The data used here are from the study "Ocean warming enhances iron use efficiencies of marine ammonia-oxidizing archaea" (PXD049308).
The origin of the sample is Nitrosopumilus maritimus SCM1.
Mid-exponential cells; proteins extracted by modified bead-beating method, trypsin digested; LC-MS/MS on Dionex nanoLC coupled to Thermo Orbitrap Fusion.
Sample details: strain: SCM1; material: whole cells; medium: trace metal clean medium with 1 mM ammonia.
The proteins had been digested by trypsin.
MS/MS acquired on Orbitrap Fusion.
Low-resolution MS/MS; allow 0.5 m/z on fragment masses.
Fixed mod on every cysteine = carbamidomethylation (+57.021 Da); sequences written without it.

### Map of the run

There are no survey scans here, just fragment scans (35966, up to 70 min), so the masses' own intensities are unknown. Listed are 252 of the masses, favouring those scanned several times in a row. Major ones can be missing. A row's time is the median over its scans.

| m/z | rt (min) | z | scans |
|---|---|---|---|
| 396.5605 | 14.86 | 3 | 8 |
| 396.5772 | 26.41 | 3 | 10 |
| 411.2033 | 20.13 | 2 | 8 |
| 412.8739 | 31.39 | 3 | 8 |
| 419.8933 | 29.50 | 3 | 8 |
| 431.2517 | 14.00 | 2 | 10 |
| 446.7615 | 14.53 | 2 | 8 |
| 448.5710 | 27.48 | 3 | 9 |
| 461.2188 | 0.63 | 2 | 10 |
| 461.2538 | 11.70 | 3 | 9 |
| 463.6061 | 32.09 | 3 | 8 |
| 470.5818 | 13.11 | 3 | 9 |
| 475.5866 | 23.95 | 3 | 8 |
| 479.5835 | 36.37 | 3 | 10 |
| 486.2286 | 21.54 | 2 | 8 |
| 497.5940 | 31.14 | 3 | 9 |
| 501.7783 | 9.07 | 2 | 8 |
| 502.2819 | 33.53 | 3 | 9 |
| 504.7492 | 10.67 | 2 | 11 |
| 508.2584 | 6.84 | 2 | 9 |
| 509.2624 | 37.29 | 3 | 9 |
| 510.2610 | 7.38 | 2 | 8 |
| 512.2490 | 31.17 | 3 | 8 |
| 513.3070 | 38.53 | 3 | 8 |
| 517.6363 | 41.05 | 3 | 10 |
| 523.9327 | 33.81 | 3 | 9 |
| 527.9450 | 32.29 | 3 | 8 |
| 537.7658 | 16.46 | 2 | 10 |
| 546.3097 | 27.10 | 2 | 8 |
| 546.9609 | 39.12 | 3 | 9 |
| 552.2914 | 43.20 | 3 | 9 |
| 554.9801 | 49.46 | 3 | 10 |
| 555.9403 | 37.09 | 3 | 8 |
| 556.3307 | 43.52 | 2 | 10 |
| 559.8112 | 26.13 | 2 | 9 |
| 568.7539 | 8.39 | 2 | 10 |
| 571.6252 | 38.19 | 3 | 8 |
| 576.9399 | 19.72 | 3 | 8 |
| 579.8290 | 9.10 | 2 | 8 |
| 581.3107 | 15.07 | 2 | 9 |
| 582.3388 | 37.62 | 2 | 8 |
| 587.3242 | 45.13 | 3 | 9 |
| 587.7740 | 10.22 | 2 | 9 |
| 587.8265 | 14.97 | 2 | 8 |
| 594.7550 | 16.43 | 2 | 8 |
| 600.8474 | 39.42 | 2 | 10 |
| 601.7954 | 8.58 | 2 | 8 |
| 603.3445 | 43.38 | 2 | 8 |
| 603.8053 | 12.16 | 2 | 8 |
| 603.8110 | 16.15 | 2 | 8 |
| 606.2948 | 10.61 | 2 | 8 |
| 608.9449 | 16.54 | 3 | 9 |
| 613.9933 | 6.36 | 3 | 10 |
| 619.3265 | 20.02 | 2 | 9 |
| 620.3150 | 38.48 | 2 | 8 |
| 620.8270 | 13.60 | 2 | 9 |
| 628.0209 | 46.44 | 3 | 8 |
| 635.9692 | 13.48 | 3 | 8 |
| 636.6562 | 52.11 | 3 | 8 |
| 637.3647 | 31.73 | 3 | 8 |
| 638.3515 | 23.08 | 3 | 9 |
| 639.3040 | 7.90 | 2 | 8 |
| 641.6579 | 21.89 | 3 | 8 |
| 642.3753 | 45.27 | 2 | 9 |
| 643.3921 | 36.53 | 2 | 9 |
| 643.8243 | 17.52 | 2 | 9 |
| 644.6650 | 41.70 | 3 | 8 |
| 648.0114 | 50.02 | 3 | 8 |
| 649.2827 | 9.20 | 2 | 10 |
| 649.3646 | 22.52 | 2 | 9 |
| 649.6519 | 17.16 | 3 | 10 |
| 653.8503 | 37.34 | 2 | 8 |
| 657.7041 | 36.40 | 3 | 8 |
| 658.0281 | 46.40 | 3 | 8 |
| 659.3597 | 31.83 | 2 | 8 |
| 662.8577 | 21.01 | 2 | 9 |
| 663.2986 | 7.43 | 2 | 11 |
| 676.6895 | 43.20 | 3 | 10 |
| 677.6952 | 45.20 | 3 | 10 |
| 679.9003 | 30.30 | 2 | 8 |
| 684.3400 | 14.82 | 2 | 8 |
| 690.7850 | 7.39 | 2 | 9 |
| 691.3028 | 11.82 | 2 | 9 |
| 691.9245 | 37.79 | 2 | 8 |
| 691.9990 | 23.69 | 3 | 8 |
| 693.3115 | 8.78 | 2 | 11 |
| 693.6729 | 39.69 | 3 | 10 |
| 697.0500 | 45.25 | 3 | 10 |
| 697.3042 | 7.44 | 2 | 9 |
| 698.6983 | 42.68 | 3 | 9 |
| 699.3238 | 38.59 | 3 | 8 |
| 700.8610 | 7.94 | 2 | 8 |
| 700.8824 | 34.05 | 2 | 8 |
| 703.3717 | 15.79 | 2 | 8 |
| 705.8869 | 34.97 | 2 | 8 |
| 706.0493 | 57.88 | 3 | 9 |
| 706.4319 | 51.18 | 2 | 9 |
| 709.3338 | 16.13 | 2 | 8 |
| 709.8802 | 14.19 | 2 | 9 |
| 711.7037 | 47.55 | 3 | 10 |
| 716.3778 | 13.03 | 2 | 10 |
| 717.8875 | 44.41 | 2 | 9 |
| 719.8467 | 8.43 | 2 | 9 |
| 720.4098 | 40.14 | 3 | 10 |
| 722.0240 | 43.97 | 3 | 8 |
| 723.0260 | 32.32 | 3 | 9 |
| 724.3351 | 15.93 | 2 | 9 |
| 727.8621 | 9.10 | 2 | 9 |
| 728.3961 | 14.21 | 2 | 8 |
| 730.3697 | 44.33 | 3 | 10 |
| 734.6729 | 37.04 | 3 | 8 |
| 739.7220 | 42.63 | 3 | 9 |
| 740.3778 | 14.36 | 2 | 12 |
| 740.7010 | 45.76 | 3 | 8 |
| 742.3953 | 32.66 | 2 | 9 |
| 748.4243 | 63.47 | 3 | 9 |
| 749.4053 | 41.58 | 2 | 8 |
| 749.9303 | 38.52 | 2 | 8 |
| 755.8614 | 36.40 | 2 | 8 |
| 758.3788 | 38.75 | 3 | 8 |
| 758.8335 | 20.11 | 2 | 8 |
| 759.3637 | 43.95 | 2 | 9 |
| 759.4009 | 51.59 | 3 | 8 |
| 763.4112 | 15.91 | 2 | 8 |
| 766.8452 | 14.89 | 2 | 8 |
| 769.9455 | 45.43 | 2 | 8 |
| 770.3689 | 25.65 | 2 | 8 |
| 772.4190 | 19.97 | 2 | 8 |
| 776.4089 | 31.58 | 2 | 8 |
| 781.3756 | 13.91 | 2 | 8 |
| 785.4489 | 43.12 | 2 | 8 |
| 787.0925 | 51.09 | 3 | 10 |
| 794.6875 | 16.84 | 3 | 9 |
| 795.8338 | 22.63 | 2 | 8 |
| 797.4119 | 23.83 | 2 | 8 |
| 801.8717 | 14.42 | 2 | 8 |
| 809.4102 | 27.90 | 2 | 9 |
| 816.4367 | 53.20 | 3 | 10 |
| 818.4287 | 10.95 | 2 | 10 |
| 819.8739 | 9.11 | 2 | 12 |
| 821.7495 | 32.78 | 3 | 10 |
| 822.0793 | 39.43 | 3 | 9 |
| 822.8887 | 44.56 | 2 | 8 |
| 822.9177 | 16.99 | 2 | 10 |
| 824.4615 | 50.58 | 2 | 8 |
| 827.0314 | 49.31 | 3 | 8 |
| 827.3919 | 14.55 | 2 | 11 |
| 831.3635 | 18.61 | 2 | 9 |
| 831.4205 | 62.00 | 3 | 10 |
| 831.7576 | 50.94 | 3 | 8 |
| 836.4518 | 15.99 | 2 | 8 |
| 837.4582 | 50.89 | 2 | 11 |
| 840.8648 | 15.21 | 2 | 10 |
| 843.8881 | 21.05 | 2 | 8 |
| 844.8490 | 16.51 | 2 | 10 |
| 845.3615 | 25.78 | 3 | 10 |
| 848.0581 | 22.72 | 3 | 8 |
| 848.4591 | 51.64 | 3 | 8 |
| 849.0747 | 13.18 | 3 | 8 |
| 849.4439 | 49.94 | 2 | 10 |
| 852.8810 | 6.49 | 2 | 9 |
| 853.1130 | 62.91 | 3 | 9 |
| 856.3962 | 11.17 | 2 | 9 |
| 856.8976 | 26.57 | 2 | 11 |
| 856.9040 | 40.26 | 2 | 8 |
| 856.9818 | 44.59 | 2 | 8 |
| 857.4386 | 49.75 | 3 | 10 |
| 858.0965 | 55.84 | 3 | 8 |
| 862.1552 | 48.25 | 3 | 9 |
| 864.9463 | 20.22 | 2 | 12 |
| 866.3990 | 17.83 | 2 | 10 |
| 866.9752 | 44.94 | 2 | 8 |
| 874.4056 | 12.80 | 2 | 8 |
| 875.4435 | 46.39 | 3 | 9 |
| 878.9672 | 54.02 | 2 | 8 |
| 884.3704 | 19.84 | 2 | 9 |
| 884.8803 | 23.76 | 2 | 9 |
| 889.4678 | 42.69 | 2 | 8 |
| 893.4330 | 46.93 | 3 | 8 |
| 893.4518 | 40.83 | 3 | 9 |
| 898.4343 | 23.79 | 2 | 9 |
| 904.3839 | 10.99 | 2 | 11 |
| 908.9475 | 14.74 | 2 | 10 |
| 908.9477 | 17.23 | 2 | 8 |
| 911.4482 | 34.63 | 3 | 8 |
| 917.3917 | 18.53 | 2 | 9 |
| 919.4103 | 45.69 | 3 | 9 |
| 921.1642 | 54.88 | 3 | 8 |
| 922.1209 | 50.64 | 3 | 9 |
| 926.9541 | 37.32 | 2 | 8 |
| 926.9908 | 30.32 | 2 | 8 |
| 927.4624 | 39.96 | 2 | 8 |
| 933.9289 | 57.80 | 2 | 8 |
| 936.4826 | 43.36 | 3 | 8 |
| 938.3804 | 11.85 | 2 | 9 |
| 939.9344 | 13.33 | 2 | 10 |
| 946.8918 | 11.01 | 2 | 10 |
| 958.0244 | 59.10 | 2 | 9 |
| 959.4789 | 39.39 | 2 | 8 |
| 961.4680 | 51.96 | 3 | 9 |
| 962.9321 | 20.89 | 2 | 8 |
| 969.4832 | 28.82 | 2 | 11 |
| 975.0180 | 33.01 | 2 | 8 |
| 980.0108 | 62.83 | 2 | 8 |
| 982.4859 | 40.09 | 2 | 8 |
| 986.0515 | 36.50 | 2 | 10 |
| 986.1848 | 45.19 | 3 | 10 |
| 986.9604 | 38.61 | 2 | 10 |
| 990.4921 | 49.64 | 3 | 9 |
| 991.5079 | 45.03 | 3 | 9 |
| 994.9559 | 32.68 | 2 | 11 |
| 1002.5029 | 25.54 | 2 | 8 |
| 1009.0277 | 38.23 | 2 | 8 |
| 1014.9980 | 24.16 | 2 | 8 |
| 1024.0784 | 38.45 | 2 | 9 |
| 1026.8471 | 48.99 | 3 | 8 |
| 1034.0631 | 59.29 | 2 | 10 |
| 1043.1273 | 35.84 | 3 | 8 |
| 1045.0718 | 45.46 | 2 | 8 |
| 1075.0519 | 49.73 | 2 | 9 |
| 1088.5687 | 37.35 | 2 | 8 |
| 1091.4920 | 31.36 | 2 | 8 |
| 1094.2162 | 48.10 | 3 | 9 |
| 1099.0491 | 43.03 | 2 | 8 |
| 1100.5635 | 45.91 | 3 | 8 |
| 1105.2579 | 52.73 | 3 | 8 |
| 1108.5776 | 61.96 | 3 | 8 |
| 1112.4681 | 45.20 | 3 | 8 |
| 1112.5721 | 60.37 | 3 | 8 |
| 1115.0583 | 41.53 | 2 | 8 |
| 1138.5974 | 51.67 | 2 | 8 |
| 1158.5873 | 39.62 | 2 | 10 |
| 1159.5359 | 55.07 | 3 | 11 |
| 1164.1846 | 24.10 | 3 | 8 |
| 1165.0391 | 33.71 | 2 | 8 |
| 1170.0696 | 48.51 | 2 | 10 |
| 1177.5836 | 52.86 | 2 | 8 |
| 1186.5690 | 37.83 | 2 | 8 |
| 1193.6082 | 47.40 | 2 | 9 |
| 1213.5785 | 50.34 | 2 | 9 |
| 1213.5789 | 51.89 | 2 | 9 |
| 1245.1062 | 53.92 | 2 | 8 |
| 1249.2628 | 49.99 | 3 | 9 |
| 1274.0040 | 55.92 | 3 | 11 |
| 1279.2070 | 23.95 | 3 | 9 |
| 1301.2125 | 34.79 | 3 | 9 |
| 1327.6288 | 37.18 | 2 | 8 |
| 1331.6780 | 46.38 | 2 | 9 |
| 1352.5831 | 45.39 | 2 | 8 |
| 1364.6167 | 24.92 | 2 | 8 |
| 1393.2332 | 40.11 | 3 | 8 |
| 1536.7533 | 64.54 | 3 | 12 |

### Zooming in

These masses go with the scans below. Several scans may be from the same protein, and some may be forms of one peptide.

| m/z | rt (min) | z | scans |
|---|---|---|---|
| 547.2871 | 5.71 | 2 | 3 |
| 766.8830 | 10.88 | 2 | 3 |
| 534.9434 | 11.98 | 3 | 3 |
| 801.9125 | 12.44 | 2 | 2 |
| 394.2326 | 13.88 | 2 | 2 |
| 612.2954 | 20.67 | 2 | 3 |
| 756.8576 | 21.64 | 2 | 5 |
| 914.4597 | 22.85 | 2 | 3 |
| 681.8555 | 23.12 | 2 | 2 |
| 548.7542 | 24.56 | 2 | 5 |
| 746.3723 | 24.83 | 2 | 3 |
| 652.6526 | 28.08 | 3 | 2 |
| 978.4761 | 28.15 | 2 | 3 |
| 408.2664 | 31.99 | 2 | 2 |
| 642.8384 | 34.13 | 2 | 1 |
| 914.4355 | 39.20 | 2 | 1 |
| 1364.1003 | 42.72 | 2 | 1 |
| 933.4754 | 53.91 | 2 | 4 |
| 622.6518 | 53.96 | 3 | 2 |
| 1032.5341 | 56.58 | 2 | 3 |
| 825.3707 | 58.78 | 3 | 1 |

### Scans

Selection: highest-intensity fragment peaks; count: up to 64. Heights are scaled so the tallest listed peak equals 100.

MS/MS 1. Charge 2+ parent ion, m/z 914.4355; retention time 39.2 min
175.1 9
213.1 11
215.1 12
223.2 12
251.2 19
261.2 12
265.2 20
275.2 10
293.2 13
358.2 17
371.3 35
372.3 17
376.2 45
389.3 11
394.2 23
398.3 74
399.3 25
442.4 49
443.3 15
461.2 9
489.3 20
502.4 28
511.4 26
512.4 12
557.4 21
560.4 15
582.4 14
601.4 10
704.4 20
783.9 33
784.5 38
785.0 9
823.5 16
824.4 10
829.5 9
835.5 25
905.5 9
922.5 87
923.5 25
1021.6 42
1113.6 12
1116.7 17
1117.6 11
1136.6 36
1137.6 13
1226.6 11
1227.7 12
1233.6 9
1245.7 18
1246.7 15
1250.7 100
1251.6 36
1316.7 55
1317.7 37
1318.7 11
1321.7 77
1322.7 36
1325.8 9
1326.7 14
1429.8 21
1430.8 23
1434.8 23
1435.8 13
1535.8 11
Top candidate: EYTLANDVSMFDAPVR - confident
Source protein: Lipolytic protein G-D-S-L family (Nmar_0126, A9A1Q5)
Fragment annotation: 175.1: y1, 265.2: a2, 275.2: b2-H2O, 293.2: b2, 371.3: y3, 376.2: b3-H2O, 394.2: b3, 442.4: y4, 443.3: y4 isotope, 489.3: b4-H2O, 511.4: y9^2+, 557.4: y5, 560.4: b5-H2O, 704.4: y6, 835.5: y7, 922.5: y8, 923.5: y8 isotope, 1021.6: y9, 1136.6: y10, 1137.6: y10 isotope, 1233.6: y11-NH3, 1250.7: y11, 1251.6: y11 isotope, 1321.7: y12, 1322.7: y12 isotope, 1434.8: y13, 1435.8: y13 isotope, 1535.8: y14

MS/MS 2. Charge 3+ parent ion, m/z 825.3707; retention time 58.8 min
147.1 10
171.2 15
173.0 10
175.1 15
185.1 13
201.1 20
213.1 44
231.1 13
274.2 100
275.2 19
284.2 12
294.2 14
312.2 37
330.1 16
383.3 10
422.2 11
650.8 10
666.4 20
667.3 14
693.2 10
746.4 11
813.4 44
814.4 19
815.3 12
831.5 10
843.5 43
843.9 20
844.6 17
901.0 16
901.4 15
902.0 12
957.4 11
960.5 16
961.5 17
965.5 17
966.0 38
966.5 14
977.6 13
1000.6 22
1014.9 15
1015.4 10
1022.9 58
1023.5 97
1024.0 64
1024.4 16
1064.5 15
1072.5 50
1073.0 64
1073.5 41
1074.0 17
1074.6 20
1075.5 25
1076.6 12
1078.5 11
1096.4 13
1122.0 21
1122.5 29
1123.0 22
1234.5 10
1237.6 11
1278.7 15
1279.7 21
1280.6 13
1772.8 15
Top candidate: unassigned

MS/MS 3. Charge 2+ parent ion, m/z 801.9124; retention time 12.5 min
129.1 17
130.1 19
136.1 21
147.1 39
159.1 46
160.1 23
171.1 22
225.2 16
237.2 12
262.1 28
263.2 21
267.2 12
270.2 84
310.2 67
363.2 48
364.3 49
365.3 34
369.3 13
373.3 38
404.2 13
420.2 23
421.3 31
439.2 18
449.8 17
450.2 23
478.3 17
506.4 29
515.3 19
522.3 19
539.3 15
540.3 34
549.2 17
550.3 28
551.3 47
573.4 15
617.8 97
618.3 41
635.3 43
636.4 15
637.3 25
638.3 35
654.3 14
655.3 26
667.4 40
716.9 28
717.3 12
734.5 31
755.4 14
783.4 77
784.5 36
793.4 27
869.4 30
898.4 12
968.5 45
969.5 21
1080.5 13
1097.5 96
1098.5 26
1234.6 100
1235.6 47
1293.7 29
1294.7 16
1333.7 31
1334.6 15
Top candidate: GLVVHEVNNTTEYK - confident
Source protein: Lysine biosynthesis enzyme LysX (Nmar_1295, A9A1L2)
Fragment annotation: 129.1: y1-H2O, 130.1: y1-NH3, 136.1: imm(Y), 147.1: y1, 171.1: b2, 270.2: b3, 310.2: y2, 369.3: b4, 421.3: y3-H2O, 439.2: y3, 478.3: a5, 506.4: b5, 522.3: y4-H2O, 540.3: y4, 549.2: y9^2+, 617.8: y10^2+, 635.3: b6, 636.4: b6 isotope, 667.4: y11^2+, 716.9: y12^2+, 734.5: b7, 755.4: y6, 869.4: y7, 968.5: y8, 969.5: y8 isotope, 1080.5: y9-NH3, 1097.5: y9, 1098.5: y9 isotope, 1234.6: y10, 1235.6: y10 isotope, 1293.7: b12, 1294.7: b12 isotope, 1333.7: y11, 1334.6: y11 isotope

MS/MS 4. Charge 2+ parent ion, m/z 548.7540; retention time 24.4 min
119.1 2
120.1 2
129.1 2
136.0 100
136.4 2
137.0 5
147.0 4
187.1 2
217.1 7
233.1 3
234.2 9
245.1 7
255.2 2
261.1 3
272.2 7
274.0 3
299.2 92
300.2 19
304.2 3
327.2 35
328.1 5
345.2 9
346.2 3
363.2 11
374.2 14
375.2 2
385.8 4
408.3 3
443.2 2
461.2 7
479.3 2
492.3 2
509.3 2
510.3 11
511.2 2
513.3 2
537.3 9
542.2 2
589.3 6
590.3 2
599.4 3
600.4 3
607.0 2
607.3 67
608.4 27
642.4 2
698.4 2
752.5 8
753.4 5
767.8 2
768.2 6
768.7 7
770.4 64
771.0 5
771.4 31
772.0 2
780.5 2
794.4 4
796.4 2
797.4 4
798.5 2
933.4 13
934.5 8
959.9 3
Top candidate: YYYPFESK - confident
Source protein: Cytochrome c oxidase subunit I (Nmar_0184, A9A1V9)
Fragment annotation: 120.1: imm(F), 129.1: y1-H2O, 147.0: y1, 217.1: y2-NH3, 234.2: y2, 299.2: a2, 304.2: y5^2+, 327.2: b2, 345.2: y3-H2O, 363.2: y3, 385.8: y6^2+, 492.3: y4-H2O, 510.3: y4, 511.2: y4 isotope, 589.3: y5-H2O, 607.3: y5, 608.4: y5 isotope, 752.5: y6-H2O, 770.4: y6, 933.4: y7, 934.5: y7 isotope

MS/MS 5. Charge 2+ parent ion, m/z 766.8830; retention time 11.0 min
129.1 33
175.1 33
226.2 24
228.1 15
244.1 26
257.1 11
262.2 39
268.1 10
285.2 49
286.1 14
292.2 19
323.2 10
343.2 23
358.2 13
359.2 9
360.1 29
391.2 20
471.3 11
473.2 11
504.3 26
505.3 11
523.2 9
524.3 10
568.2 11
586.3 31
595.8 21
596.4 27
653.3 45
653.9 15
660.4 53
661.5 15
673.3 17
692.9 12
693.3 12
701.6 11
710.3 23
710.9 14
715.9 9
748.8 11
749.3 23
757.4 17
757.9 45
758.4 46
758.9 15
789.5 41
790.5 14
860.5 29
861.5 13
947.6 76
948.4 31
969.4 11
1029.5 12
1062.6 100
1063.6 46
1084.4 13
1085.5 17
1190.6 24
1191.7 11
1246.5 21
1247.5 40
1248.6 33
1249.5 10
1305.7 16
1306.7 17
Top candidate: LNDKDSAEGVIESR - confident
Source protein: Lysine biosynthesis enzyme LysX (Nmar_1295, A9A1L2)
Fragment annotation: 175.1: y1, 228.1: b2, 262.2: y2, 343.2: b3, 391.2: y3, 471.3: b4, 504.3: y4, 505.3: y4 isotope, 568.2: b5-H2O, 586.3: b5, 595.8: y11^2+, 653.3: y12^2+, 660.4: y6, 661.5: y6 isotope, 673.3: b6, 710.3: y13^2+, 757.9: p-H2O^2+, 789.5: y7, 790.5: y7 isotope, 860.5: y8, 861.5: y8 isotope, 947.6: y9, 948.4: y9 isotope, 1029.5: b10, 1062.6: y10, 1063.6: y10 isotope, 1190.6: y11, 1191.7: y11 isotope, 1305.7: y12

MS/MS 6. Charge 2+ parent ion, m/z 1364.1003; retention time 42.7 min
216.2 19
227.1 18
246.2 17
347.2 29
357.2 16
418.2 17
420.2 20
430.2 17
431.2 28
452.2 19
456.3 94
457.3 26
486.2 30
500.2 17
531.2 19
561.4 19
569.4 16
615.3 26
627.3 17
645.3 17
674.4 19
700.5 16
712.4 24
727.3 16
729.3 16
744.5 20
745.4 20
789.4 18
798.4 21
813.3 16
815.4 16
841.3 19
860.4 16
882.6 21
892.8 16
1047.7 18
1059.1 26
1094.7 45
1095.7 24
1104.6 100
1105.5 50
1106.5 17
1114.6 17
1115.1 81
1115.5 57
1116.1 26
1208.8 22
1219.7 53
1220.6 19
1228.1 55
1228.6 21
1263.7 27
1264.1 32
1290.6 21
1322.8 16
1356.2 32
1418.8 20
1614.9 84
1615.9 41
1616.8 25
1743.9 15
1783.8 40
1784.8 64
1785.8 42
Top candidate: TNMALGGVAEPCEVTQEMEEMCIK - fairly confident
Source protein: Lysine biosynthesis enzyme LysX (Nmar_1295, A9A1L2)
Fragment annotation: 216.2: b2, 347.2: b3, 418.2: b4, 420.2: y3, 531.2: b5, 627.3: b7-H2O, 645.3: b7, 727.3: b8-NH3, 744.5: b8, 798.4: b9-NH3, 815.4: b9, 1783.8: y14

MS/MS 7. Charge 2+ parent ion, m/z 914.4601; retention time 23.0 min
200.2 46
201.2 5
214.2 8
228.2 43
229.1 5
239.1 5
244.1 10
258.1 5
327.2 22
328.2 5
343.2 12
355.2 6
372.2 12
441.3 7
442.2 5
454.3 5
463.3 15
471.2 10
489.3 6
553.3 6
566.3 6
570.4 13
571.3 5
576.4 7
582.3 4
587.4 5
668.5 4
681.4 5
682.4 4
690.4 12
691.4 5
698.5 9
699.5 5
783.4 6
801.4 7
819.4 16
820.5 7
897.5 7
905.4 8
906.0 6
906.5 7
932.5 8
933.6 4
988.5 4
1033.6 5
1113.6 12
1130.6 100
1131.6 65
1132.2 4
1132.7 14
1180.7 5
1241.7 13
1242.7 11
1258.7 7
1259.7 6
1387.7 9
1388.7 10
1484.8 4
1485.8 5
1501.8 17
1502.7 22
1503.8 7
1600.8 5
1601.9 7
Top candidate: NIVNEQPTLENIDNSK - confident
Source protein: Lipolytic protein G-D-S-L family (Nmar_0126, A9A1Q5)
Fragment annotation: 200.2: a2, 228.2: b2, 327.2: b3, 441.3: b4, 463.3: y4, 553.3: b5-NH3, 570.4: b5, 571.3: b5 isotope, 576.4: y5, 681.4: b6-NH3, 690.4: y6, 691.4: y6 isotope, 698.5: b6, 699.5: b6 isotope, 801.4: y7-H2O, 819.4: y7, 820.5: y7 isotope, 905.4: p-H2O^2+, 932.5: y8, 933.6: y8 isotope, 1033.6: y9, 1113.6: y10-NH3, 1130.6: y10, 1131.6: y10 isotope, 1241.7: y11-NH3, 1242.7: y11-NH3 isotope, 1258.7: y11, 1259.7: y11 isotope, 1387.7: y12, 1388.7: y12 isotope, 1484.8: y13-NH3, 1485.8: y13-NH3 isotope, 1501.8: y13, 1600.8: y14

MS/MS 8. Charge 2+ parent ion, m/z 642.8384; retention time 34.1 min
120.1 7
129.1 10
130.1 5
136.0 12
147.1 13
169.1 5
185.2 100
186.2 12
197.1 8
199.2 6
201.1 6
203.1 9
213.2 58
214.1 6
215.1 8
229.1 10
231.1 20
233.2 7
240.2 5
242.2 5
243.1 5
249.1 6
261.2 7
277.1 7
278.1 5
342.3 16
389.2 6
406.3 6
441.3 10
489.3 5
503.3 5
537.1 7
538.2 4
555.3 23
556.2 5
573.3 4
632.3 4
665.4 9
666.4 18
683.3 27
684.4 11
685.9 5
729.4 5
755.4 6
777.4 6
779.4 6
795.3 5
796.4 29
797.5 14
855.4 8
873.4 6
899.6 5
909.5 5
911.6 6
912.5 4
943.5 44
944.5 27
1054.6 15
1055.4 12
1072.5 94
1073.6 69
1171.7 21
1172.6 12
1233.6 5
Top candidate: IVEFIQNYMK - confident
Source protein: Lipolytic protein G-D-S-L family (Nmar_0126, A9A1Q5)
Fragment annotation: 120.1: imm(F), 129.1: y1-H2O, 136.0: imm(Y), 147.1: y1, 185.2: a2, 213.2: b2, 261.2: y2-NH3, 278.1: y2, 342.3: b3, 441.3: y3, 489.3: b4, 555.3: y4, 556.2: y4 isotope, 665.4: y5-H2O, 666.4: y5-NH3, 683.3: y5, 684.4: y5 isotope, 779.4: y6-NH3, 796.4: y6, 797.5: y6 isotope, 943.5: y7, 944.5: y7 isotope, 1054.6: y8-H2O, 1072.5: y8, 1073.6: y8 isotope, 1171.7: y9, 1172.6: y9 isotope

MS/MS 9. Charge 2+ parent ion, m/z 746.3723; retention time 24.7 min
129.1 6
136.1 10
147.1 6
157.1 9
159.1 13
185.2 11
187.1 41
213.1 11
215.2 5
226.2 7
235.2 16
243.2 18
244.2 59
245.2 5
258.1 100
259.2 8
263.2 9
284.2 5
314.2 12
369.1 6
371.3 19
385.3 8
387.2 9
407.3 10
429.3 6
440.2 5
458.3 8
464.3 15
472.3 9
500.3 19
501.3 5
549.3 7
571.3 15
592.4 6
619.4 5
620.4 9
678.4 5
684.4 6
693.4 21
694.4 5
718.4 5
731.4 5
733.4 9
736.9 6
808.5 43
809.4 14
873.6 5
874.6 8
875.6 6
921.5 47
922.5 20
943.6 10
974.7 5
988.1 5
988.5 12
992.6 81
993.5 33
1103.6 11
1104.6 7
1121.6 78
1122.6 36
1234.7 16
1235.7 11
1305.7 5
Top candidate: DAALEALDTQGYPK - confident
Source protein: Lysine biosynthesis enzyme LysX (Nmar_1295, A9A1L2)
Fragment annotation: 129.1: y1-H2O, 136.1: imm(Y), 147.1: y1, 159.1: a2, 187.1: b2, 226.2: y2-H2O, 244.2: y2, 258.1: b3, 371.3: b4, 407.3: y3, 464.3: y4, 472.3: a5, 500.3: b5, 501.3: b5 isotope, 571.3: b6, 592.4: y5, 684.4: b7, 693.4: y6, 694.4: y6 isotope, 808.5: y7, 809.4: y7 isotope, 921.5: y8, 922.5: y8 isotope, 974.7: y9-H2O, 992.6: y9, 993.5: y9 isotope, 1103.6: y10-H2O, 1121.6: y10, 1122.6: y10 isotope, 1234.7: y11, 1235.7: y11 isotope, 1305.7: y12

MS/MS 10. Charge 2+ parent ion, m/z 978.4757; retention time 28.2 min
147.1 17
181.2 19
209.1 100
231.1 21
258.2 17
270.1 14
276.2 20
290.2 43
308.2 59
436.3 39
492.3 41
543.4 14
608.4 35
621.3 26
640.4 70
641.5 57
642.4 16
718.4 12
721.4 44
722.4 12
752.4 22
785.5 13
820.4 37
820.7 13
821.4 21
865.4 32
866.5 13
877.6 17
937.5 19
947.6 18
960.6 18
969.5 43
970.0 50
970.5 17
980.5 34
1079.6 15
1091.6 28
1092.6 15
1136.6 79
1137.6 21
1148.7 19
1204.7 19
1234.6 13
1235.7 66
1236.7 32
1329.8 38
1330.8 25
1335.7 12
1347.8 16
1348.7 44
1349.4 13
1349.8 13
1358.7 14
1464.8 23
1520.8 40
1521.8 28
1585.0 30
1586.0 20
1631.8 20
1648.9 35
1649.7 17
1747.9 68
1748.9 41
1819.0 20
Top candidate: HAVQGDIVGVDLMESEEK - confident
Source protein: Lysine biosynthesis enzyme LysX (Nmar_1295, A9A1L2)
Fragment annotation: 147.1: y1, 181.2: a2, 209.1: b2, 258.2: y2-H2O, 276.2: y2, 290.2: b3-H2O, 308.2: b3, 436.3: b4, 492.3: y4, 608.4: b6, 621.3: y5, 721.4: b7, 722.4: b7 isotope, 752.4: y6, 820.4: b8, 865.4: y7, 866.5: y7 isotope, 877.6: b9, 969.5: p-H2O^2+, 980.5: y8, 1079.6: y9, 1091.6: b11, 1092.6: b11 isotope, 1136.6: y10, 1137.6: y10 isotope, 1204.7: b12, 1235.7: y11, 1236.7: y11 isotope, 1335.7: b13, 1348.7: y12, 1464.8: b14, 1520.8: y14, 1521.8: y14 isotope, 1631.8: y15-NH3, 1648.9: y15, 1649.7: y15 isotope, 1747.9: y16, 1748.9: y16 isotope, 1819.0: y17

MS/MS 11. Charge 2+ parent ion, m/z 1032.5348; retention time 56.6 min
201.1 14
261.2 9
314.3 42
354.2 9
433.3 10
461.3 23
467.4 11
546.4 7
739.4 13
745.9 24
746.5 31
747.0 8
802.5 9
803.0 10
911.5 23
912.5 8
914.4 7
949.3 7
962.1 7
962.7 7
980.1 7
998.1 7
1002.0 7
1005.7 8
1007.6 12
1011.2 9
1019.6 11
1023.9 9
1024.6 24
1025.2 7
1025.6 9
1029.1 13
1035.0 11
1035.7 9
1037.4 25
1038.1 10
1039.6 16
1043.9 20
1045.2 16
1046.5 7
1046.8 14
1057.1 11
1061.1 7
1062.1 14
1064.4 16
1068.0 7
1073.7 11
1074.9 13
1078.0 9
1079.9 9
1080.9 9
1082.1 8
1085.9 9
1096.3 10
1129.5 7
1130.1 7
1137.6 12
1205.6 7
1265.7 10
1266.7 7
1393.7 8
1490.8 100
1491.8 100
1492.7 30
Top candidate: AELFLPGAQIIGDAMTFNR - confident
Source protein: Cytochrome c oxidase subunit I (Nmar_0184, A9A1V9)
Fragment annotation: 201.1: b2, 314.3: b3, 433.3: a4, 461.3: b4, 546.4: a5, 739.4: y6, 745.9: y14^2+, 802.5: y15^2+, 911.5: y8, 912.5: y8 isotope, 1023.9: p-H2O^2+, 1024.6: y9, 1137.6: y10, 1265.7: y11, 1266.7: y11 isotope, 1393.7: y13, 1490.8: y14, 1491.8: y14 isotope

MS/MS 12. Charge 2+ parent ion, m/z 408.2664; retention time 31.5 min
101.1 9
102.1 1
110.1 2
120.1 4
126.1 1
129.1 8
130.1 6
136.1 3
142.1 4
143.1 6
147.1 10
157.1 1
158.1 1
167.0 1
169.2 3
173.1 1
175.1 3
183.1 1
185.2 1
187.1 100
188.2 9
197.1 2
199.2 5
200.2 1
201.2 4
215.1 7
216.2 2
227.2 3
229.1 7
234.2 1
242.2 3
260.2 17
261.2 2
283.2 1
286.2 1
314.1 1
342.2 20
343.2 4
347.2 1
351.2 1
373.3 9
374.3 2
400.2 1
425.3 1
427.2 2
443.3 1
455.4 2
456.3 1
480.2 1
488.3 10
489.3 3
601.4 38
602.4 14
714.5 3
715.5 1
Top candidate: TIIDILK - tentative; or TLLDILK - tentative
Source protein: threonine-phosphate decarboxylase (Nmar_1585, A9A603)
Fragment annotation, assuming the first: 129.1: y1-H2O, 147.1: y1, 187.1: a2, 197.1: b2-H2O, 215.1: b2, 242.2: y2-H2O, 260.2: y2, 373.3: y3, 374.3: y3 isotope, 488.3: y4, 489.3: y4 isotope, 601.4: y5, 602.4: y5 isotope, 714.5: y6, 715.5: y6 isotope

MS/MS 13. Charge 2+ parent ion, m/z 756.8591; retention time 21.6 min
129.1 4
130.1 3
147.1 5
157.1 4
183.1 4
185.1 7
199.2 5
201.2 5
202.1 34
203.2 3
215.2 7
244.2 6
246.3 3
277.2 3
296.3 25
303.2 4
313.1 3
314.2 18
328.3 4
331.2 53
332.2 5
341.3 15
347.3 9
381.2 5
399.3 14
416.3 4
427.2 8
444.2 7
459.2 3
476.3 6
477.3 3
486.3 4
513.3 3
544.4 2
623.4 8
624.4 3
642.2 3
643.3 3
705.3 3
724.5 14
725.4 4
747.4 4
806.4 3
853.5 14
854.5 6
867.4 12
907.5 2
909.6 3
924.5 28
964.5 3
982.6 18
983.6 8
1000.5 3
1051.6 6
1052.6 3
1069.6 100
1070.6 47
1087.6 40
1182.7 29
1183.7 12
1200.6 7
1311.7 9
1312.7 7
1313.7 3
Top candidate: SNEISEETFETVK - confident
Source protein: CdvA-like coiled-coil domain-containing protein (Nmar_0700, A9A4A7)
Fragment annotation: 129.1: y1-H2O, 147.1: y1, 185.1: b2-NH3, 202.1: b2, 246.3: y2, 303.2: a3, 313.1: b3-H2O, 314.2: b3-NH3, 331.2: b3, 347.3: y3, 416.3: a4, 427.2: b4-NH3, 444.2: b4, 459.2: y4-NH3, 476.3: y4, 513.3: b5-H2O, 623.4: y5, 624.4: y5 isotope, 724.5: y6, 725.4: y6 isotope, 853.5: y7, 854.5: y7 isotope, 964.5: y8-H2O, 982.6: y8, 983.6: y8 isotope, 1051.6: y9-H2O, 1069.6: y9, 1070.6: y9 isotope, 1182.7: y10, 1183.7: y10 isotope, 1311.7: y11, 1312.7: y11 isotope

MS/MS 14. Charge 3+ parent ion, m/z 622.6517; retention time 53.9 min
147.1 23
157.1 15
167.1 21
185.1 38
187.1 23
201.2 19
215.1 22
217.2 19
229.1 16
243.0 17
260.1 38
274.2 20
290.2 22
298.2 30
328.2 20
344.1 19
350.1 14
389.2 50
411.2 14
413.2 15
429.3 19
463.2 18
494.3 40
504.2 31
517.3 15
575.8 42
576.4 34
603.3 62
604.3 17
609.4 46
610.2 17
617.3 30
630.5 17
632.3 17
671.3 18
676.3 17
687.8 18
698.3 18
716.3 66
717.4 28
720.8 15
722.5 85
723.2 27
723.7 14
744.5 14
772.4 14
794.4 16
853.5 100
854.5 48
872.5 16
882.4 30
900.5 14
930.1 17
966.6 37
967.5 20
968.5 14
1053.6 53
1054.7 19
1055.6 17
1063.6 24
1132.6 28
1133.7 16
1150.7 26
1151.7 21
Top candidate: VCEVDIPSLMLDYALK - confident
Source protein: Lysine biosynthesis enzyme LysX (Nmar_1295, A9A1L2)
Fragment annotation: 147.1: y1, 260.1: b2, 389.2: b3, 494.3: y4, 575.8: y10^2+, 603.3: b5, 604.3: b5 isotope, 609.4: y5, 632.3: y11^2+, 698.3: b6-H2O, 716.3: b6, 717.4: b6 isotope, 722.5: y6, 853.5: y7, 854.5: y7 isotope, 882.4: b8-H2O, 900.5: b8, 966.6: y8, 967.5: y8 isotope, 1053.6: y9, 1054.7: y9 isotope, 1132.6: y10-H2O, 1133.7: y10-H2O isotope, 1150.7: y10, 1151.7: y10 isotope

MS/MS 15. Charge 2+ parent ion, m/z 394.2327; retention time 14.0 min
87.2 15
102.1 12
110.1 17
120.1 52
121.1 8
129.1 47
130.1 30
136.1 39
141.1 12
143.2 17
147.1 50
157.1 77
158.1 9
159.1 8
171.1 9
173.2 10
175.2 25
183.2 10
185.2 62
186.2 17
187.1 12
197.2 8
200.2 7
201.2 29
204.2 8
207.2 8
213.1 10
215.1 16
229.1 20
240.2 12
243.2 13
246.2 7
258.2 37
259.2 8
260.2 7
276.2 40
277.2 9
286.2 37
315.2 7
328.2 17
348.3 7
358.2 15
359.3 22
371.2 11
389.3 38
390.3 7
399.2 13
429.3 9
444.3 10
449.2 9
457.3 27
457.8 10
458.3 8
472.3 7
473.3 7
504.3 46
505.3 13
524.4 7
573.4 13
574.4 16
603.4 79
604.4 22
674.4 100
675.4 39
Top candidate: LAVDLEK - confident
Source protein: Lysine biosynthesis enzyme LysX (Nmar_1295, A9A1L2)
Fragment annotation: 129.1: y1-H2O, 147.1: y1, 157.1: a2, 185.2: b2, 276.2: y2, 371.2: y3-H2O or a4, 389.3: y3, 390.3: y3 isotope, 399.2: b4, 504.3: y4, 505.3: y4 isotope, 603.4: y5, 604.4: y5 isotope, 674.4: y6, 675.4: y6 isotope

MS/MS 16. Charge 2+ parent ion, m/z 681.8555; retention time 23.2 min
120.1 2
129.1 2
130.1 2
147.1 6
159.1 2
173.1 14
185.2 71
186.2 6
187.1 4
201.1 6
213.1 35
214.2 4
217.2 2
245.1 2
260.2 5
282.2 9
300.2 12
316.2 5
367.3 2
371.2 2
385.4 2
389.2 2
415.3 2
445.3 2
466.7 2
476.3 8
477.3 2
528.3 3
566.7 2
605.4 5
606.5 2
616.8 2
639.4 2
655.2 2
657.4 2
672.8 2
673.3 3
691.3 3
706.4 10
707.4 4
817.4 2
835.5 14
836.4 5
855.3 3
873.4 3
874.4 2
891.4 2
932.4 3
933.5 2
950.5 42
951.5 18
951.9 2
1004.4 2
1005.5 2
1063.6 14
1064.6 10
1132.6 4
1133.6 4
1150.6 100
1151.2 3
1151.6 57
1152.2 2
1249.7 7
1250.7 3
Top candidate: LVSLDETESEIK - confident
Source protein: CdvA-like coiled-coil domain-containing protein (Nmar_0700, A9A4A7)
Fragment annotation: 130.1: y1-NH3, 147.1: y1, 185.2: a2, 213.1: b2, 260.2: y2, 282.2: b3-H2O, 300.2: b3, 371.2: y3-H2O, 385.4: a4, 476.3: y4, 477.3: y4 isotope, 528.3: b5, 605.4: y5, 606.5: y5 isotope, 639.4: b6-H2O, 657.4: b6, 672.8: p-H2O^2+, 706.4: y6, 707.4: y6 isotope, 817.4: y7-H2O, 835.5: y7, 836.4: y7 isotope, 932.4: y8-H2O, 950.5: y8, 951.5: y8 isotope, 1063.6: y9, 1064.6: y9 isotope, 1132.6: y10-H2O, 1133.6: y10-NH3, 1150.6: y10, 1249.7: y11, 1250.7: y11 isotope

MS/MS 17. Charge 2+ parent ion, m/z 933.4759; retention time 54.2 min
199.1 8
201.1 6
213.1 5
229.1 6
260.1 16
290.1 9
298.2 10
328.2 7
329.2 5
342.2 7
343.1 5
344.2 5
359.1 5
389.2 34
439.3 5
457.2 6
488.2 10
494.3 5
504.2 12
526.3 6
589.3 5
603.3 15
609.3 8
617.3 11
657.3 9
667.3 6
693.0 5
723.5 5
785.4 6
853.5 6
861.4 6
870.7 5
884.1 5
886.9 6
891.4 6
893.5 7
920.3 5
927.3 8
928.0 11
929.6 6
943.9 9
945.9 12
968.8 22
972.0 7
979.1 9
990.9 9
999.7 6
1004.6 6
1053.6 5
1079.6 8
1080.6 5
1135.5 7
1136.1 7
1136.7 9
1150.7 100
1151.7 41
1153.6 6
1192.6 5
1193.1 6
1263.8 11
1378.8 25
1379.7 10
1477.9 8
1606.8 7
The same neutral mass as scan 14, in a different charge state and at about the same time. Shared peaks include that scan's b2, b3, b5, y4, y5, y7, y9 and y10.
Top candidate: VCEVDIPSLMLDYALK - confident
Source protein: Lysine biosynthesis enzyme LysX (Nmar_1295, A9A1L2)
Fragment annotation: 260.1: b2, 389.2: b3, 488.2: b4, 494.3: y4, 603.3: b5, 609.3: y5, 785.4: a7, 853.5: y7, 884.1: y15^2+, 1053.6: y9, 1150.7: y10, 1151.7: y10 isotope, 1263.8: y11, 1378.8: y12, 1379.7: y12 isotope, 1477.9: y13

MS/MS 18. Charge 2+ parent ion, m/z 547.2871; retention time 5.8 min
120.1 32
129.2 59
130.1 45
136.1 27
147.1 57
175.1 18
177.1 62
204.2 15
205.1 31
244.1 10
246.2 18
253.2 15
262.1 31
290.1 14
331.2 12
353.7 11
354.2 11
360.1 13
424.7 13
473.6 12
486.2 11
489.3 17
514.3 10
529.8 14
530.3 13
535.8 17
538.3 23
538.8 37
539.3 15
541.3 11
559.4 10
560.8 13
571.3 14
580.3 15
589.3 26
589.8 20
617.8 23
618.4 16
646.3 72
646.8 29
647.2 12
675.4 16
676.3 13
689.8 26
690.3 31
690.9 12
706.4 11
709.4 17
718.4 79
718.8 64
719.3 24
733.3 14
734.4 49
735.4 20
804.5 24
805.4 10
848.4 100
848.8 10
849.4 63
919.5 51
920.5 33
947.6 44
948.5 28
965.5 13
Top candidate: LRDEGYNVK - confident
Source protein: Lipolytic protein G-D-S-L family (Nmar_0126, A9A1Q5)
Fragment annotation: 129.2: y1-H2O, 136.1: imm(Y), 147.1: y1, 246.2: y2, 253.2: b2-NH3, 262.1: y4^2+, 360.1: y3, 514.3: b4, 538.3: p-H2O^2+, 571.3: b5, 580.3: y5, 709.4: y6, 734.4: b6, 735.4: b6 isotope, 848.4: b7, 947.6: b8, 948.5: b8 isotope

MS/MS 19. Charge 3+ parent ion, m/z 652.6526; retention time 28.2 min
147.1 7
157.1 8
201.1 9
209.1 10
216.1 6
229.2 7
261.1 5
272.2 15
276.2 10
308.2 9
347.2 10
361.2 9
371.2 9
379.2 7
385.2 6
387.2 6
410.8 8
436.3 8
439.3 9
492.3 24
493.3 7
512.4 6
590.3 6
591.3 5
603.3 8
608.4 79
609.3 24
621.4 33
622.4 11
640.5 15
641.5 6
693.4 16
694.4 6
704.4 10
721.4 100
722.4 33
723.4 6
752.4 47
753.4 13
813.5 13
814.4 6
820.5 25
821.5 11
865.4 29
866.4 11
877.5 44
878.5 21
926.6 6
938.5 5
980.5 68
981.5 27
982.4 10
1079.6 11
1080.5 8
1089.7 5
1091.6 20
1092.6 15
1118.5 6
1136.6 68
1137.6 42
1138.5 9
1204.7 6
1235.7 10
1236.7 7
The same neutral mass as scan 10, at another charge and at about the same time. Shared peaks include scan 10's y4, y5, y6, y7, y8, y9, y10 and y11.
Top candidate: HAVQGDIVGVDLMESEEK - confident
Source protein: Lysine biosynthesis enzyme LysX (Nmar_1295, A9A1L2)
Fragment annotation: 147.1: y1, 209.1: b2, 276.2: y2, 308.2: b3, 361.2: b7^2+, 387.2: y3-H2O, 410.8: b8^2+, 436.3: b4, 439.3: b9^2+, 492.3: y4, 590.3: b6-H2O, 608.4: b6, 609.3: b6 isotope, 621.4: y5, 622.4: y5 isotope, 693.4: a7, 704.4: b7-NH3, 721.4: b7, 722.4: b7 isotope, 752.4: y6, 753.4: y6 isotope, 820.5: b8, 821.5: b8 isotope, 865.4: y7, 866.4: y7 isotope, 877.5: b9, 878.5: b9 isotope, 980.5: y8, 981.5: y8 isotope, 1079.6: y9, 1080.5: y9 isotope, 1091.6: b11, 1092.6: b11 isotope, 1118.5: y10-H2O, 1136.6: y10, 1137.6: y10 isotope, 1204.7: b12, 1235.7: y11, 1236.7: y11 isotope

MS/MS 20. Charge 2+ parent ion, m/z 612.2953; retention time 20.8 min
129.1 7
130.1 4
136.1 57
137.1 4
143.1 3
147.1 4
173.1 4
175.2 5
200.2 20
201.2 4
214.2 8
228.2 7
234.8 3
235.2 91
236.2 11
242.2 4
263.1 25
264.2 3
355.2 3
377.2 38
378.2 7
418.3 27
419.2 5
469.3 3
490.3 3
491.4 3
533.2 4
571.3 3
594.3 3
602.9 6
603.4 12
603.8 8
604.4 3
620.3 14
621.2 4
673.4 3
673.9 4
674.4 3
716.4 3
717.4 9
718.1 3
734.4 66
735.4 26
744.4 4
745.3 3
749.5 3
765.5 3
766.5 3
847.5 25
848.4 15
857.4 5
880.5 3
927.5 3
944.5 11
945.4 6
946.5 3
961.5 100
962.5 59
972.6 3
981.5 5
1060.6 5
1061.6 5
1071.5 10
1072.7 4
Top candidate: YVNINSDGWR - confident
Source protein: Lipolytic protein G-D-S-L family (Nmar_0126, A9A1Q5)
Fragment annotation: 175.2: y1, 235.2: a2, 263.1: b2, 377.2: b3, 378.2: b3 isotope, 418.3: y3, 419.2: y3 isotope, 490.3: b4, 533.2: y4, 603.4: p-H2O^2+, 604.4: b5, 620.3: y5, 621.2: y5 isotope, 673.4: b6-H2O, 716.4: y6-H2O, 717.4: y6-NH3, 734.4: y6, 735.4: y6 isotope, 847.5: y7, 848.4: y7 isotope, 944.5: y8-NH3, 945.4: y8-NH3 isotope, 961.5: y8, 962.5: y8 isotope, 1060.6: y9

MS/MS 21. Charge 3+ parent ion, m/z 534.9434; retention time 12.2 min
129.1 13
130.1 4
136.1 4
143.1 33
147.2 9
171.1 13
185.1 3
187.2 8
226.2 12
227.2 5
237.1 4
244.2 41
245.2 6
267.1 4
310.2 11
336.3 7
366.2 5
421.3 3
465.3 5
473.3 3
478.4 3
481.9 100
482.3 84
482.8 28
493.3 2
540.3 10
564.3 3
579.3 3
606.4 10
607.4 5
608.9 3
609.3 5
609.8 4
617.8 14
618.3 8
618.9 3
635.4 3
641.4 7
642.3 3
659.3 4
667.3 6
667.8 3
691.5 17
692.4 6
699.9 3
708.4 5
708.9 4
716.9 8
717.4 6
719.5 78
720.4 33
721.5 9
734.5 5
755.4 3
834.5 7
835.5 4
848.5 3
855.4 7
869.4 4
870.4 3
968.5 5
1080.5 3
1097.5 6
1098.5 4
The same neutral mass as scan 3, in a different charge state and at about the same time. Shared peaks include that scan's y4, y6, y7, y8, y9, y10^2+, y11^2+ and y12^2+.
Top candidate: GLVVHEVNNTTEYK - confident
Source protein: Lysine biosynthesis enzyme LysX (Nmar_1295, A9A1L2)
Fragment annotation: 129.1: y1-H2O, 136.1: imm(Y), 143.1: a2, 147.2: y1, 171.1: b2, 310.2: y2, 421.3: y3-H2O, 481.9: b9^2+, 540.3: y4, 617.8: y10^2+, 635.4: b6, 641.4: y5, 642.3: y5 isotope, 667.3: y11^2+, 716.9: y12^2+, 734.5: b7, 755.4: y6, 848.5: b8, 869.4: y7, 870.4: y7 isotope, 968.5: y8, 1080.5: y9-NH3, 1097.5: y9, 1098.5: y9 isotope

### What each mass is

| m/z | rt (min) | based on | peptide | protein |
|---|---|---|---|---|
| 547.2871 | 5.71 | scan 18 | LRDEGYNVK | Lipolytic protein G-D-S-L family (A9A1Q5) |
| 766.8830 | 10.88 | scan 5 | LNDKDSAEGVIESR | Lysine biosynthesis enzyme LysX (A9A1L2) |
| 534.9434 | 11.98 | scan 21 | GLVVHEVNNTTEYK | Lysine biosynthesis enzyme LysX (A9A1L2) |
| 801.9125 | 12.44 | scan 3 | GLVVHEVNNTTEYK | Lysine biosynthesis enzyme LysX (A9A1L2) |
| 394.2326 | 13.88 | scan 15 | LAVDLEK | Lysine biosynthesis enzyme LysX (A9A1L2) |
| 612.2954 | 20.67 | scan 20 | YVNINSDGWR | Lipolytic protein G-D-S-L family (A9A1Q5) |
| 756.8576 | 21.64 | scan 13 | SNEISEETFETVK | CdvA-like coiled-coil domain-containing protein (A9A4A7) |
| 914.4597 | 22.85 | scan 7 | NIVNEQPTLENIDNSK | Lipolytic protein G-D-S-L family (A9A1Q5) |
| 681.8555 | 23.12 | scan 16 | LVSLDETESEIK | CdvA-like coiled-coil domain-containing protein (A9A4A7) |
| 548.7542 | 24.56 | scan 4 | YYYPFESK | Cytochrome c oxidase subunit I (A9A1V9) |
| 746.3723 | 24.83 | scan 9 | DAALEALDTQGYPK | Lysine biosynthesis enzyme LysX (A9A1L2) |
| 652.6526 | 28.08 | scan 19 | HAVQGDIVGVDLMESEEK | Lysine biosynthesis enzyme LysX (A9A1L2) |
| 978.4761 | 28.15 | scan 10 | HAVQGDIVGVDLMESEEK | Lysine biosynthesis enzyme LysX (A9A1L2) |
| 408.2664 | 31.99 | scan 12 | TIIDILK (I or L uncertain) | threonine-phosphate decarboxylase (A9A603) |
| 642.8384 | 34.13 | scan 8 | IVEFIQNYMK | Lipolytic protein G-D-S-L family (A9A1Q5) |
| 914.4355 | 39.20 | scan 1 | EYTLANDVSMFDAPVR | Lipolytic protein G-D-S-L family (A9A1Q5) |
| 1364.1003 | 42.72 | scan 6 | TNMALGGVAEPCEVTQEMEEMCIK | Lysine biosynthesis enzyme LysX (A9A1L2) |
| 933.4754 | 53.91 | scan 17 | VCEVDIPSLMLDYALK | Lysine biosynthesis enzyme LysX (A9A1L2) |
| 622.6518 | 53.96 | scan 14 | VCEVDIPSLMLDYALK | Lysine biosynthesis enzyme LysX (A9A1L2) |
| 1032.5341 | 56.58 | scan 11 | AELFLPGAQIIGDAMTFNR | Cytochrome c oxidase subunit I (A9A1V9) |
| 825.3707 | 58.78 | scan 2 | not assigned | - |

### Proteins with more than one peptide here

- Scans 1, 7, 8, 18 and 20: 5 peptides of Lipolytic protein G-D-S-L family (Nmar_0126, A9A1Q5). These scans cover residues 61-76, 86-95, 136-144, 244-259 and 271-280 of its 393 residues.
- Scans 3, 5, 6, 9, 10, 14, 15, 17, 19 and 21: 7 peptides of Lysine biosynthesis enzyme LysX (Nmar_1295, A9A1L2). These scans cover residues 38-44, 113-126, 142-155, 200-223, 226-257 and 262-277 of its 280 residues.
- Scans 4 and 11: 2 peptides of Cytochrome c oxidase subunit I (Nmar_0184, A9A1V9). These scans cover residues 47-65 and 497-504 of its 508 residues.
- Scans 13 and 16: 2 peptides of CdvA-like coiled-coil domain-containing protein (Nmar_0700, A9A4A7). These scans cover residues 114-125 and 155-167 of its 292 residues.